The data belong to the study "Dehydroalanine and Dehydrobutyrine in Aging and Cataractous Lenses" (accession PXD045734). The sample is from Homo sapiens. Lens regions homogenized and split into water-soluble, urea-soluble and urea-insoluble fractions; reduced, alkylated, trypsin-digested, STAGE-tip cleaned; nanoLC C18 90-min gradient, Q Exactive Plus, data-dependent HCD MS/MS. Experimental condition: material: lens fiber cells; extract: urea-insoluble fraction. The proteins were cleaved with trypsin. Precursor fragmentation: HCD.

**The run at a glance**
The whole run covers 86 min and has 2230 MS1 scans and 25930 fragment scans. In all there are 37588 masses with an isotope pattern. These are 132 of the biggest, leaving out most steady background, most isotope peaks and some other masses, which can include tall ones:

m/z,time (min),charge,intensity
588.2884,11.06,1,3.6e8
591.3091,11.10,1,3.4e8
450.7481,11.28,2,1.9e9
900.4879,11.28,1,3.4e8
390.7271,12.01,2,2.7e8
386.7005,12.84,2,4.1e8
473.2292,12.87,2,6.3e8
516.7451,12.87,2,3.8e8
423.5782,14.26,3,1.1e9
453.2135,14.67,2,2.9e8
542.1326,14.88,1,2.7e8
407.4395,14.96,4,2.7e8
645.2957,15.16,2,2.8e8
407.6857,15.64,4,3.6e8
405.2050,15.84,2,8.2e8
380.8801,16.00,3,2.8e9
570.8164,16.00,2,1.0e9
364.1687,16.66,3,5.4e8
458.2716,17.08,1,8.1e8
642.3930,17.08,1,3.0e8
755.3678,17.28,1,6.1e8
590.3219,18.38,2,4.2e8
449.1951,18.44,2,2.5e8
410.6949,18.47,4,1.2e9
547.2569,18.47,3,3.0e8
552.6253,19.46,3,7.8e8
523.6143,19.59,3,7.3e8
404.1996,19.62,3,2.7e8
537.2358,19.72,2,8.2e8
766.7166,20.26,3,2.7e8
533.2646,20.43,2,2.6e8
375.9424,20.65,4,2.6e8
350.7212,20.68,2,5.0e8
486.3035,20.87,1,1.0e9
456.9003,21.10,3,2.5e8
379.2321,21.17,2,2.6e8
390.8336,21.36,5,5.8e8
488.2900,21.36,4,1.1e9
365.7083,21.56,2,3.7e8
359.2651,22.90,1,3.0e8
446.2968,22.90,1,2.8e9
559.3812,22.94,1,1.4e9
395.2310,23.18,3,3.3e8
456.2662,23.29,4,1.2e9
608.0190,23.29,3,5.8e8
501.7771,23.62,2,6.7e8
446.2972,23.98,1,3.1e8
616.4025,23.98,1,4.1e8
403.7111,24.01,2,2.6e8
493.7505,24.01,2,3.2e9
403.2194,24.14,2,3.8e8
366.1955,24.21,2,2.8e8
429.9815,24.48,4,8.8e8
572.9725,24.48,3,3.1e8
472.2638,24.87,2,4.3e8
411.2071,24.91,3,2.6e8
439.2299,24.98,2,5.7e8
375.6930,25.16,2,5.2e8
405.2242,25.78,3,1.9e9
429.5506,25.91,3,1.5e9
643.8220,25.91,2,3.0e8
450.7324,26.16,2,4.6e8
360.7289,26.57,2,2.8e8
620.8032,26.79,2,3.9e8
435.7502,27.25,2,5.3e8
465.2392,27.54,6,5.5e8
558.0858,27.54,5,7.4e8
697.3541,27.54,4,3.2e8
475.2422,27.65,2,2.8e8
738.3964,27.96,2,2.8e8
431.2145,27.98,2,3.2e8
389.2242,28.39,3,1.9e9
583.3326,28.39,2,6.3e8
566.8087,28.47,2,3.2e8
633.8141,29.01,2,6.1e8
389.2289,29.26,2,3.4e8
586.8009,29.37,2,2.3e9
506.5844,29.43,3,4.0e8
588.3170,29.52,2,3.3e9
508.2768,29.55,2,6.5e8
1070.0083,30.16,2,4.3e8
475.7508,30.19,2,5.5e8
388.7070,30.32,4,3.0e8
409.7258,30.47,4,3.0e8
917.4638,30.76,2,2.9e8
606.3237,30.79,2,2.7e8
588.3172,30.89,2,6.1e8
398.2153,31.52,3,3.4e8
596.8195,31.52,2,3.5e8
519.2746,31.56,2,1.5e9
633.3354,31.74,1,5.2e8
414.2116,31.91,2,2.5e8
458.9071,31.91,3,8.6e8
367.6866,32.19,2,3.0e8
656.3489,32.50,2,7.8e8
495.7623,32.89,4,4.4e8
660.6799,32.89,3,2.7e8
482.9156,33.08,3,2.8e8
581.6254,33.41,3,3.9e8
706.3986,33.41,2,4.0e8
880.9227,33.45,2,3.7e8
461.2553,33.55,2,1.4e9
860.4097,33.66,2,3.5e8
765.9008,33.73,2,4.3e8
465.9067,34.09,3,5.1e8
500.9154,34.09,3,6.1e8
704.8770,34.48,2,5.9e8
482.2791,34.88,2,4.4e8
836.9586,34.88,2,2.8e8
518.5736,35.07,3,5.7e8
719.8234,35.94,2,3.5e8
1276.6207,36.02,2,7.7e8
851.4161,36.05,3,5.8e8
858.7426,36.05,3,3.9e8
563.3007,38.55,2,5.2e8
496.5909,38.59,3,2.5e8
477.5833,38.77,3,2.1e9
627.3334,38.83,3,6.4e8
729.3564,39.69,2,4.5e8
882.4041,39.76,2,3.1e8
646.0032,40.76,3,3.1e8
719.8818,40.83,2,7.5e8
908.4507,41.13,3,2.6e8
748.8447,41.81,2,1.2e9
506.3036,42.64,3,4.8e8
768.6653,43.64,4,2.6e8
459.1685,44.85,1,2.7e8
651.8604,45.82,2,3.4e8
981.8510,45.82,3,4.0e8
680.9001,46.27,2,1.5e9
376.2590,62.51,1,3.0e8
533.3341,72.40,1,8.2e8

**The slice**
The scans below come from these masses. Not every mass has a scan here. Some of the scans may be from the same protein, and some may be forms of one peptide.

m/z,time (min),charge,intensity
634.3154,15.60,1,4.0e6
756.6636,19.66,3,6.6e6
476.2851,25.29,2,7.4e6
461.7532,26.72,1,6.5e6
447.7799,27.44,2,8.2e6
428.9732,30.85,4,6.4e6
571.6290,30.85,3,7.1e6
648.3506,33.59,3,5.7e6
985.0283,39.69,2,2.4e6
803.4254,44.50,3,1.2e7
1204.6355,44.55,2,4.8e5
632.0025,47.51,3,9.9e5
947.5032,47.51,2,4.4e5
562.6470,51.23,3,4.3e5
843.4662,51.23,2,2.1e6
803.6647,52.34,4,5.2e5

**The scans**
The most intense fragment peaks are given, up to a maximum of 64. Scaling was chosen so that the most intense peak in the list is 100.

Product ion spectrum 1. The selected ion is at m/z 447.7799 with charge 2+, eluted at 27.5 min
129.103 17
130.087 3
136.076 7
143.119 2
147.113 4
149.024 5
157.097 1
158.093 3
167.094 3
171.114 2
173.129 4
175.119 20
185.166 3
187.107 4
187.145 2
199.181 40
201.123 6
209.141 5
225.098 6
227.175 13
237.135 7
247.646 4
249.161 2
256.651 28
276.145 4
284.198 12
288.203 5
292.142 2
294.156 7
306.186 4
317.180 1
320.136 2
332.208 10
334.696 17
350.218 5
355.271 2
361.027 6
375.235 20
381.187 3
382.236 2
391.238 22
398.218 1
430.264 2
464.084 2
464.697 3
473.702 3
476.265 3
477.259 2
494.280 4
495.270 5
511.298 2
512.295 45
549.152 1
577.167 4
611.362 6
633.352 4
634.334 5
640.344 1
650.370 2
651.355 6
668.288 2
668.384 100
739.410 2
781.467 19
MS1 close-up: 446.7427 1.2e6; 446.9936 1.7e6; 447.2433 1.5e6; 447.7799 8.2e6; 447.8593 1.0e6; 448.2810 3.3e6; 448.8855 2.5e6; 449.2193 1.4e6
Call: LLGVHSLR [secure]
Protein: Phosphatidylinositol 4-phosphate 5-kinase-like protein 1 (PIP5KL1, Q5T9C9)
Fragment annotation:
- GV-CO internal, 129.10
- LG-CO internal, 143.12
- GV internal, 157.10
- y1-NH3, 158.09
- LG internal, 171.11
- SL-CO internal, 173.13
- y1, 175.12
- a2, 199.18
- SL internal, 201.12
- VH-CO internal, 209.14
- HS internal, 225.10
- b2, 227.18
- VH internal, 237.14
- y4-H2O++, 247.65
- y4++, 256.65
- b3, 284.20
- y2, 288.20
- GVH internal, 294.16
- y5++, 306.19
- y6++, 334.70
- y3, 375.24
- GVHS internal, 381.19
- y7-H2O++, 382.24
- y7++, 391.24
- y4-H2O, 494.28
- y4-NH3, 495.27
- y4, 512.30
- y5, 611.36
- y6-H2O, 650.37
- y6-NH3, 651.36
- y6, 668.38
- y7, 781.47

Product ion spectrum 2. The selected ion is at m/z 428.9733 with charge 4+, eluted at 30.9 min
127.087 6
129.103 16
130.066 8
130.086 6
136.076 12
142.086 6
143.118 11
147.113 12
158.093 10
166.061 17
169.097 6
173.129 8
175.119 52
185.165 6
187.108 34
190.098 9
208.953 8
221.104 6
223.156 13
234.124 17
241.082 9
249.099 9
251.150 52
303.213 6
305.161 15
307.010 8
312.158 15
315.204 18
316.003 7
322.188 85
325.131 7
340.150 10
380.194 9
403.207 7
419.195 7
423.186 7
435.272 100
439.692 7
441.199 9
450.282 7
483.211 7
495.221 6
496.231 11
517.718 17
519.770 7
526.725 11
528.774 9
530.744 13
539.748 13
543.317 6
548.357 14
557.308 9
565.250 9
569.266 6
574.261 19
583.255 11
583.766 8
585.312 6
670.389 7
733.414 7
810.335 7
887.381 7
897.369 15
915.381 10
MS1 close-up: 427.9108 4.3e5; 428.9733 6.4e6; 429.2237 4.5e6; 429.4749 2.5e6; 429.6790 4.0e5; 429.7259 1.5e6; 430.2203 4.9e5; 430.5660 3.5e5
Call: LHEDERGPGSSLIFR [secure]
Protein: Phosphatidylinositol 4-phosphate 5-kinase-like protein 1 (PIP5KL1, Q5T9C9)
Fragment annotation:
- y1-NH3, 158.09
- y1, 175.12
- a2, 223.16
- b2, 251.15
- y2-NH3, 305.16
- y2, 322.19
- b3, 380.19
- b7++, 419.20
- y3, 435.27
- b4, 495.22
- b9++, 496.23
- b10-H2O++, 530.74
- b10++, 539.75
- y4, 548.36
- b11-H2O++, 574.26

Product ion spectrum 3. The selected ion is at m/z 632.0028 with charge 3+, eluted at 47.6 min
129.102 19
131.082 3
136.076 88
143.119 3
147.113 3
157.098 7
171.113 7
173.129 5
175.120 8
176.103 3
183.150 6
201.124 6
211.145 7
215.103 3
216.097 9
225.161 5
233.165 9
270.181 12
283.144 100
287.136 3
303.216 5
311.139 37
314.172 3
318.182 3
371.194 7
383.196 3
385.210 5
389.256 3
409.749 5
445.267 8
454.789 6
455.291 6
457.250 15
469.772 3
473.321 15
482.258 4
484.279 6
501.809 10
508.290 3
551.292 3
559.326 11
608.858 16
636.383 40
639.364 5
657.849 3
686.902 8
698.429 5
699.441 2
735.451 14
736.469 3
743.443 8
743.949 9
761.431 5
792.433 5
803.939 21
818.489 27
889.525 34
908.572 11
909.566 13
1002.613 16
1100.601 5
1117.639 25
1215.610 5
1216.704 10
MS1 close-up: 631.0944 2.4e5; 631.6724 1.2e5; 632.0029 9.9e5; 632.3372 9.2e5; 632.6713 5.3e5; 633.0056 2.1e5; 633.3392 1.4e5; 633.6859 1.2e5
Call: YFLGVVDLAT(+79.97)VYGLRK [secure]
Protein: Phosphatidylinositol 4-phosphate 5-kinase-like protein 1 (PIP5KL1, Q5T9C9)
Fragment annotation:
- y1-H2O, 129.10
- imm. Y, 136.08
- LG-CO internal, 143.12
- y1, 147.11
- GV internal, 157.10
- LG internal, 171.11
- VD internal, 215.10
- LGV internal, 270.18
- a2, 283.14
- y2, 303.22
- b2, 311.14
- VVD internal, 314.17
- FLG internal, 318.18
- GVVD internal, 371.19
- y7-H3PO4++, 409.75
- y8-H3PO4++, 445.27
- y4, 473.32
- y9-H3PO4++, 501.81
- y10-H3PO4++, 559.33
- y11-H3PO4++, 608.86
- y5, 636.38
- y11++, 657.85
- y13-H3PO4++, 686.90
- y6, 735.45
- y14-H3PO4++, 743.44
- y14-H3PO4++ M+1, 743.95
- y14++, 792.43
- y7-H3PO4, 818.49
- y8-H3PO4, 889.53
- y9-H3PO4, 1002.61
- y9, 1100.60
- y10-H3PO4, 1117.64
- y10, 1215.61
- y11-H3PO4, 1216.70

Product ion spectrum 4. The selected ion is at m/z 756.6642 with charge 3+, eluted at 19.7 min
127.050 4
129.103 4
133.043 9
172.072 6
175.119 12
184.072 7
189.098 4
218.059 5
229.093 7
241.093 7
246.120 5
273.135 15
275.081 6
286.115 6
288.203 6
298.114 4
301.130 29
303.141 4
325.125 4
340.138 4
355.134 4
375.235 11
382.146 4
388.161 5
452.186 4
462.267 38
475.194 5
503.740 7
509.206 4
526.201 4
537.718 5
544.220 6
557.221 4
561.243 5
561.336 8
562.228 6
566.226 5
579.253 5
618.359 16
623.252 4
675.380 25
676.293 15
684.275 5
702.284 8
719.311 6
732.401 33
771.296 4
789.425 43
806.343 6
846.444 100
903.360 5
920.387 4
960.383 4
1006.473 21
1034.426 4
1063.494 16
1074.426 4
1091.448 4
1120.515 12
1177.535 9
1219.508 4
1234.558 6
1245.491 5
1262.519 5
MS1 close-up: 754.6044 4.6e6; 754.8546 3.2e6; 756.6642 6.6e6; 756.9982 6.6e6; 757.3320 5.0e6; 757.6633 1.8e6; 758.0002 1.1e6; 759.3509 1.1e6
Call: HYSSSR(+0.98)SGGGGGGGGC(+57.02)GGGGGVSSLR [probable]
Protein: Keratin, type I cytoskeletal 10 (KRT10, P13645) (or a close relative), a common contaminant
Fragment annotation:
- imm. C(cam), 133.04
- GGG internal, 172.07
- y1, 175.12
- GC(+57.02) internal, 218.06
- b4-H2O++, 229.09
- a2, 273.14
- GGC(+57.02) internal, 275.08
- y2, 288.20
- b2, 301.13
- y3, 375.24
- b3, 388.16
- b9-NH3++, 452.19
- y4, 462.27
- b4, 475.19
- y11++, 503.74
- b11-NH3++, 509.21
- b12-NH3++, 537.72
- b5-H2O, 544.22
- y5, 561.34
- b5, 562.23
- b13-NH3++, 566.23
- y6, 618.36
- b15-NH3++, 623.25
- y7, 675.38
- b6-NH3, 702.28
- b6, 719.31
- y8, 732.40
- y9, 789.43
- b7, 806.34
- y10, 846.44
- b9-NH3, 903.36
- b9, 920.39
- b10-NH3, 960.38
- y11, 1006.47
- b11, 1034.43
- y12, 1063.49
- b12-NH3, 1074.43
- b12, 1091.45
- y13, 1120.52
- y14, 1177.54
- y15, 1234.56
- b15-NH3, 1245.49
- b15, 1262.52

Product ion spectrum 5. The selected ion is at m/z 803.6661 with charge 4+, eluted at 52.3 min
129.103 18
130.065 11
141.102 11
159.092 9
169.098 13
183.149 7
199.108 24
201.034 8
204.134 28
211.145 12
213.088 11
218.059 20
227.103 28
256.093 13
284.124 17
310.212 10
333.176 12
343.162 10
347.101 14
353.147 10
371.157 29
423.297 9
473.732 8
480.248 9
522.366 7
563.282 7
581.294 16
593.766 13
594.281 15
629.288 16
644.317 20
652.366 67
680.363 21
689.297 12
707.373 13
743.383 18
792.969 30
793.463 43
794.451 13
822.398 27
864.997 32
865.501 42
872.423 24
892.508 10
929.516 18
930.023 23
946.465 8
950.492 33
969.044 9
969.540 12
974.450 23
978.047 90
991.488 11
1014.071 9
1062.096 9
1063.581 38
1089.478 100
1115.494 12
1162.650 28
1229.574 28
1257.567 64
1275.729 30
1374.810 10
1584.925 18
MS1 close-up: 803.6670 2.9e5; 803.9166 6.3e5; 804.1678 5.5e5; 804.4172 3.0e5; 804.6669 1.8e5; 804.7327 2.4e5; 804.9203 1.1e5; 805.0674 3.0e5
Call: GC(+57.02)EVSRWVDPAPEGSPLVLVLKDLNFQ(+0.98)GK [secure]
Protein: Phosphatidylinositol 4-phosphate 5-kinase-like protein 1 (PIP5KL1, Q5T9C9)
Fragment annotation:
- y1-H2O, 129.10
- PA-CO internal, 141.10
- imm. W, 159.09
- PA internal, 169.10
- PL-CO internal, 183.15
- PE-CO internal, 199.11
- y2, 204.13
- PL internal, 211.15
- DP internal, 213.09
- b2, 218.06
- PE internal, 227.10
- DPA internal, 284.12
- PLV internal, 310.21
- y3, 333.18
- DLN internal, 343.16
- b3, 347.10
- PEGS internal, 371.16
- PLVL internal, 423.30
- y4, 480.25
- PLVLV internal, 522.37
- PEGSPL internal, 581.29
- b10++, 593.77
- y5, 594.28
- b11++, 629.29
- y18+++, 652.37
- b6, 689.30
- y6, 707.37
- y14++, 792.97
- y7, 822.40
- y16++, 865.00
- y16++ M+1, 865.50
- y17++, 929.52
- y17++ M+1, 930.02
- y8, 950.49
- y18-H2O++, 969.04
- y18-NH3++, 969.54
- b8, 974.45
- y18++, 978.05
- y20++, 1062.10
- y9, 1063.58
- b9, 1089.48
- y10, 1162.65
- a11, 1229.57
- b11, 1257.57
- y11, 1275.73
- y12, 1374.81
- y14, 1584.93

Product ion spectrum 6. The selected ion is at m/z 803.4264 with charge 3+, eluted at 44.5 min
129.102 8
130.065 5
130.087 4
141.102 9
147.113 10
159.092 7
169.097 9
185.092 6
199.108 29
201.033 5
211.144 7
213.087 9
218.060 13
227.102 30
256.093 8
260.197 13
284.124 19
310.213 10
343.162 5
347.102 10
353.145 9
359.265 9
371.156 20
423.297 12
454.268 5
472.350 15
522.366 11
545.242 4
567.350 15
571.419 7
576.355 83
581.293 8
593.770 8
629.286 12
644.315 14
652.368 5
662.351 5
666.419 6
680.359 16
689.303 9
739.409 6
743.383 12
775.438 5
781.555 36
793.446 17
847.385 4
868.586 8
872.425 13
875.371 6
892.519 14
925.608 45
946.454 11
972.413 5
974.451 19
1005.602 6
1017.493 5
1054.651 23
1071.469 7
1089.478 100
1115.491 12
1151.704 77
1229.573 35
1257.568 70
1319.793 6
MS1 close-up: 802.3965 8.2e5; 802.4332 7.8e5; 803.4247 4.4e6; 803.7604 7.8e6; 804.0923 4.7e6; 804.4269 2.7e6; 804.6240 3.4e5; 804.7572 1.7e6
Against scan 5, this peptide measures about 803.38 Da lighter. Shared peaks include that scan's b2, b3, b6, b8, b9, b10++, b11 and b11++. Shifted by that mass: that scan's y8 to 147.11 (y1 here), y9 to 260.20 (y2 here), y10 to 359.27 (y3 here), y11 to 472.35 (y4 here), y12 to 571.42 (y5 here).
Call: GC(+57.02)EVSRWVDPAPEGSPLVLVLK [secure]
Protein: Phosphatidylinositol 4-phosphate 5-kinase-like protein 1 (PIP5KL1, Q5T9C9)
Fragment annotation:
- y1-H2O, 129.10
- y1-NH3, 130.09
- PA-CO internal, 141.10
- y1, 147.11
- imm. W, 159.09
- PA internal, 169.10
- SP internal, 185.09
- PE-CO internal, 199.11
- PL internal, 211.14
- DP internal, 213.09
- b2, 218.06
- PE internal, 227.10
- y2, 260.20
- DPA internal, 284.12
- PLV internal, 310.21
- b3, 347.10
- y3, 359.27
- PEGS internal, 371.16
- PLVL internal, 423.30
- y4, 472.35
- PLVLV internal, 522.37
- b9++, 545.24
- y11-H2O++, 567.35
- y5, 571.42
- y11++, 576.36
- PEGSPL internal, 581.29
- b10++, 593.77
- b11++, 629.29
- b6, 689.30
- y7, 781.56
- y8, 868.59
- y9, 925.61
- a8, 946.45
- b8, 974.45
- y10, 1054.65
- b9-H2O, 1071.47
- b9, 1089.48
- y11, 1151.70
- a11, 1229.57
- b11, 1257.57
- y13, 1319.79

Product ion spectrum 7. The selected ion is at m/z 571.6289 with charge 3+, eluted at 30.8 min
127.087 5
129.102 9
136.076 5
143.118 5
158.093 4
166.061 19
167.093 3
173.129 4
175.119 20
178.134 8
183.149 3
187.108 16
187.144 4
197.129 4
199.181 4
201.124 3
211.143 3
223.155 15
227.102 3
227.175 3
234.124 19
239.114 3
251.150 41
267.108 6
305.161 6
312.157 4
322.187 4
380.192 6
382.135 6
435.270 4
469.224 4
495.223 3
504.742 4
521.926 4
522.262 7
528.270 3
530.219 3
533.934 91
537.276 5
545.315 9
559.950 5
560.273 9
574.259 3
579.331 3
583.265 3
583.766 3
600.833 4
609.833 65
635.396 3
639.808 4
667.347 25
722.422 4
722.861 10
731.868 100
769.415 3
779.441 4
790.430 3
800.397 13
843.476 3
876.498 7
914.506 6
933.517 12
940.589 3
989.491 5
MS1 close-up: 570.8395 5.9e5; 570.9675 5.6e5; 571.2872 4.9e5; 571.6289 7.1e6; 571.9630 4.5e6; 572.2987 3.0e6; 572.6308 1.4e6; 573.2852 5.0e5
Same neutral mass as scan 2, at another charge and at about the same time. Shared peaks include scan 2's b2, b3, b4, y1, y2 and y3.
Call: LHEDERGPGSSLIFR [secure]
Protein: Phosphatidylinositol 4-phosphate 5-kinase-like protein 1 (PIP5KL1, Q5T9C9)
Fragment annotation:
- y1-NH3, 158.09
- SL-CO internal, 173.13
- y1, 175.12
- LI-CO internal, 199.18
- SL internal, 201.12
- a2, 223.16
- LI internal, 227.18
- HE-CO internal, 239.11
- b2, 251.15
- HE internal, 267.11
- y2-NH3, 305.16
- y2, 322.19
- b3, 380.19
- HED internal, 382.14
- y3, 435.27
- b4, 495.22
- EDER internal, 530.22
- y14+++, 533.93
- y10++, 545.32
- b11-H2O++, 574.26
- b11++, 583.27
- b11++ M+1, 583.77
- y11-H2O++, 600.83
- y11++, 609.83
- b12++, 639.81
- y12++, 667.35
- y6, 722.42
- y13-H2O++, 722.86
- y13++, 731.87
- y7, 779.44
- y14++, 800.40
- y8, 876.50
- y9, 933.52

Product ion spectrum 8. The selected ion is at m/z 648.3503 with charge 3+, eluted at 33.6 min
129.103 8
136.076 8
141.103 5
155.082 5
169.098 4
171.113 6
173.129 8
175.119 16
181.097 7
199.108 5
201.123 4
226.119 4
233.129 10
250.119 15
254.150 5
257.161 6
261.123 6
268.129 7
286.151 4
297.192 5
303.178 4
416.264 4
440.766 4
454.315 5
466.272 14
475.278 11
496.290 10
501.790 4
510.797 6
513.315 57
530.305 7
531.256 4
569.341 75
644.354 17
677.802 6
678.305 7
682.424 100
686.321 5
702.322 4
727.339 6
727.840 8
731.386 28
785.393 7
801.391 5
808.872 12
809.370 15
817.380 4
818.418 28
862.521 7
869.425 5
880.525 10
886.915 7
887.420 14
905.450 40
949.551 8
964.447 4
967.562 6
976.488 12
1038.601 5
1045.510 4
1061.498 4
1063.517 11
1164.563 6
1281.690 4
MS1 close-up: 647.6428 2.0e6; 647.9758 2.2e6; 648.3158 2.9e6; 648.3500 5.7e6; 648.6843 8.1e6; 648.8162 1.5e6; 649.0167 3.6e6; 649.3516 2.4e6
Call: RVVVDLPTSASSSMPLQR [secure]
Protein: Phakinin (BFSP2, Q13515)
Fragment annotation:
- PT-CO internal, 171.11
- y1, 175.12
- PT-H2O internal, 181.10
- PT internal, 199.11
- y4++, 257.16
- y2-NH3, 286.15
- y2, 303.18
- y3, 416.26
- b8++, 440.77
- b4, 454.32
- b9-H2O++, 475.28
- y4-NH3, 496.29
- b10-H2O++, 510.80
- y4, 513.32
- b5, 569.34
- y5, 644.35
- b6, 682.42
- y6, 731.39
- y7-NH3, 801.39
- y7, 818.42
- b8-H2O, 862.52
- b8, 880.53
- y8, 905.45
- b9-H2O, 949.55
- b9, 967.56
- y9, 976.49
- b10, 1038.60
- y10-H2O, 1045.51
- y10, 1063.52
- y11, 1164.56
- b13-H2O, 1281.69

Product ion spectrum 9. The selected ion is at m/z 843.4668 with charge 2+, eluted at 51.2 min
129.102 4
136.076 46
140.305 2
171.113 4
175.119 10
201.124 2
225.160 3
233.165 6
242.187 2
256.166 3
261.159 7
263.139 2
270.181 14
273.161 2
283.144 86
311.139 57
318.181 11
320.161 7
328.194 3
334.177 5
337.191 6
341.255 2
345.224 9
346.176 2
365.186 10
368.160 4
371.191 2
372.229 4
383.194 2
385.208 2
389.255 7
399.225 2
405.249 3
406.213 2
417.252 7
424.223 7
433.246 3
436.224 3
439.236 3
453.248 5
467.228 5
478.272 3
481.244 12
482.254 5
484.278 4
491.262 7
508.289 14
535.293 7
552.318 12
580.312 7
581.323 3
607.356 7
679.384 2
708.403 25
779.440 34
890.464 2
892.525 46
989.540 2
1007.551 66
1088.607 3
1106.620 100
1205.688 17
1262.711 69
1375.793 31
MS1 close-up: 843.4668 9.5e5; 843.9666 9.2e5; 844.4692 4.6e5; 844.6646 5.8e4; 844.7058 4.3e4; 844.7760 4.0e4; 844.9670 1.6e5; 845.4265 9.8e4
Compared with scan 3, the neutral mass is about 208.07 Da lighter. Shared peaks include scan 3's b2. Shifted by that mass: scan 3's y9 to 892.53 (y8 here), y10 to 1007.55 (y9 here).
Call: YFLGVVDLATVYGLR [secure]
Protein: Phosphatidylinositol 4-phosphate 5-kinase-like protein 1 (PIP5KL1, Q5T9C9)
Fragment annotation:
- imm. Y, 136.08
- LG internal, 171.11
- y1, 175.12
- TV internal, 201.12
- FL-CO internal, 233.17
- GVV internal, 256.17
- FL internal, 261.16
- VY internal, 263.14
- LGV internal, 270.18
- a2, 283.14
- b2, 311.14
- FLG internal, 318.18
- VYG internal, 320.16
- y3-NH3, 328.19
- YGL internal, 334.18
- y3, 345.22
- GVVD internal, 371.19
- VDLA internal, 399.23
- b3-H2O, 406.21
- FLGV internal, 417.25
- b3, 424.22
- VYGL internal, 433.25
- a4, 453.25
- b4, 481.24
- y4-NH3, 491.26
- y4, 508.29
- a5, 552.32
- b5, 580.31
- y5, 607.36
- b6, 679.38
- y6, 708.40
- y7, 779.44
- y8, 892.53
- y9-H2O, 989.54
- y9, 1007.55
- y10-H2O, 1088.61
- y10, 1106.62
- y11, 1205.69
- y12, 1262.71
- y13, 1375.79

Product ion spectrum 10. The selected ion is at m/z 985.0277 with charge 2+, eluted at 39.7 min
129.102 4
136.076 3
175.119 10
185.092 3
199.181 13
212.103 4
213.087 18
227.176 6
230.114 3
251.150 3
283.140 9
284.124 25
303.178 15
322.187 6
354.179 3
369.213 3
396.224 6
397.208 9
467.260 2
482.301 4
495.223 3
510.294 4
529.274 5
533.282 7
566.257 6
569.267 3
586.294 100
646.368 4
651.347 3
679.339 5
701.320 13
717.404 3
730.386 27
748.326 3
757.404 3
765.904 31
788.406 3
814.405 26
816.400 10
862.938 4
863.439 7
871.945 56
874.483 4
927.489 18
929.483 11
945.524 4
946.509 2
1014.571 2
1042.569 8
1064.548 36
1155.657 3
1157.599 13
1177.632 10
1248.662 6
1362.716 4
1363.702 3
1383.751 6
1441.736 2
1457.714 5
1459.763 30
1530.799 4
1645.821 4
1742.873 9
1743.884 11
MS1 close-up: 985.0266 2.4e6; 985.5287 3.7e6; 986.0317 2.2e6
Call: LLPDAPNALHILDGPEQR [secure]
Protein: Phosphatidylinositol 4-phosphate 5-kinase-like protein 1 (PIP5KL1, Q5T9C9)
Fragment annotation:
- y1, 175.12
- PD-CO internal, 185.09
- a2, 199.18
- PN internal, 212.10
- PD internal, 213.09
- b2, 227.18
- LH internal, 251.15
- APN internal, 283.14
- PDA internal, 284.12
- y2, 303.18
- ALH internal, 322.19
- APNA internal, 354.18
- PNAL internal, 396.22
- LPDA internal, 397.21
- a5, 482.30
- PDAPN internal, 495.22
- b5, 510.29
- y4, 529.27
- PNALH internal, 533.28
- PDAPNA internal, 566.26
- y5-NH3, 569.27
- y5, 586.29
- PNALHI internal, 646.37
- y6, 701.32
- y13++, 730.39
- y14++, 765.90
- y7, 814.41
- y16-H2O++, 862.94
- y16-NH3++, 863.44
- y16++, 871.95
- y8, 927.49
- a10, 1014.57
- b10, 1042.57
- y9, 1064.55
- b11, 1155.66
- y10, 1177.63
- y11, 1248.66
- y12, 1362.72
- b13, 1383.75
- y13, 1459.76
- y14, 1530.80
- y15, 1645.82
- y16, 1742.87
- y16 M+1, 1743.88

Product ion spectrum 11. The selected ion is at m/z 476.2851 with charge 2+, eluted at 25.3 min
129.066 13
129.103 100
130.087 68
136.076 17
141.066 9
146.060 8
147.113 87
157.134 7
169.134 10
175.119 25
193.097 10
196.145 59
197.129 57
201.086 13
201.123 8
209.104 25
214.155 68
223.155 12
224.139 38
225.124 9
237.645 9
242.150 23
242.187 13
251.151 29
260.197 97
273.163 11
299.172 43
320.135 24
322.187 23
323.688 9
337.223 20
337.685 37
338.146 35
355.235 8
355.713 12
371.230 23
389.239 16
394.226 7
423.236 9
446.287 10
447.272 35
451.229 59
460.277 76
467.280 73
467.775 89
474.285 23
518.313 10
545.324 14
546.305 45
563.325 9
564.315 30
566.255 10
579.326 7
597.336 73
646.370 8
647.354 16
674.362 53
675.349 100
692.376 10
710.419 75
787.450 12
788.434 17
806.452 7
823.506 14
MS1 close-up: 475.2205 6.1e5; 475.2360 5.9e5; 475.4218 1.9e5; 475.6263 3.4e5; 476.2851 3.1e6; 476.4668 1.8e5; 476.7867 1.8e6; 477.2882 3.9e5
Call: LQLEAIHK [outside chance] / (+57.02)-ALLEAHLK [outside chance]
Fragment annotation, assuming the first:
- y1-H2O, 129.10
- y1-NH3, 130.09
- y1, 147.11
- a2, 214.16
- b2-H2O, 224.14
- b2-NH3, 225.12
- b2, 242.15
- y5++, 299.17
- AIH internal, 322.19
- b3-H2O, 337.22
- b3, 355.24
- y6++, 355.71
- b7-H2O++, 394.23
- EAIH internal, 451.23
- p-H2O++, 467.28
- p-NH3++, 467.78
- y5-H2O, 579.33
- y5, 597.34
- y6, 710.42
- b7-H2O, 787.45
- b7-NH3, 788.43

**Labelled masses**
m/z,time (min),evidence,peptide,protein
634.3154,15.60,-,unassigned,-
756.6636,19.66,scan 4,HYSSSR(+0.98)SGGGGGGGGC(+57.02)GGGGGVSSLR,"KRT10 (or a close relative), a contaminant"
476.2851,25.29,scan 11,LQLEAIHK (only a guess),-
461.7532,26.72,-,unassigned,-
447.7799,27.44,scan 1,LLGVHSLR,PIP5KL1
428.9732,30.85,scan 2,LHEDERGPGSSLIFR,PIP5KL1
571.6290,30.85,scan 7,LHEDERGPGSSLIFR,PIP5KL1
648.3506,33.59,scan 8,RVVVDLPTSASSSMPLQR,BFSP2
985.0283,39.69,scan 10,LLPDAPNALHILDGPEQR,PIP5KL1
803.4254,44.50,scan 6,GC(+57.02)EVSRWVDPAPEGSPLVLVLK,PIP5KL1
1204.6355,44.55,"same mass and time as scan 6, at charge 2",GC(+57.02)EVSRWVDPAPEGSPLVLVLK,PIP5KL1
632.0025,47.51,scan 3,YFLGVVDLAT(+79.97)VYGLRK,PIP5KL1
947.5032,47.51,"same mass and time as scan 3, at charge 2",YFLGVVDLAT(+79.97)VYGLRK,PIP5KL1
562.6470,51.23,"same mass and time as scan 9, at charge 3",YFLGVVDLATVYGLR,PIP5KL1
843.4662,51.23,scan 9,YFLGVVDLATVYGLR,PIP5KL1
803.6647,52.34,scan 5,GC(+57.02)EVSRWVDPAPEGSPLVLVLKDLNFQ(+0.98)GK,PIP5KL1

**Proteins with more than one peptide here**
- Scans 1, 2, 3, 5, 6, 7, 9 and 10: 7 peptides of Phosphatidylinositol 4-phosphate 5-kinase-like protein 1 (PIP5KL1, Q5T9C9). These scans cover residues 185-192, 222-250, 289-303 and 324-357 of its 394 residues.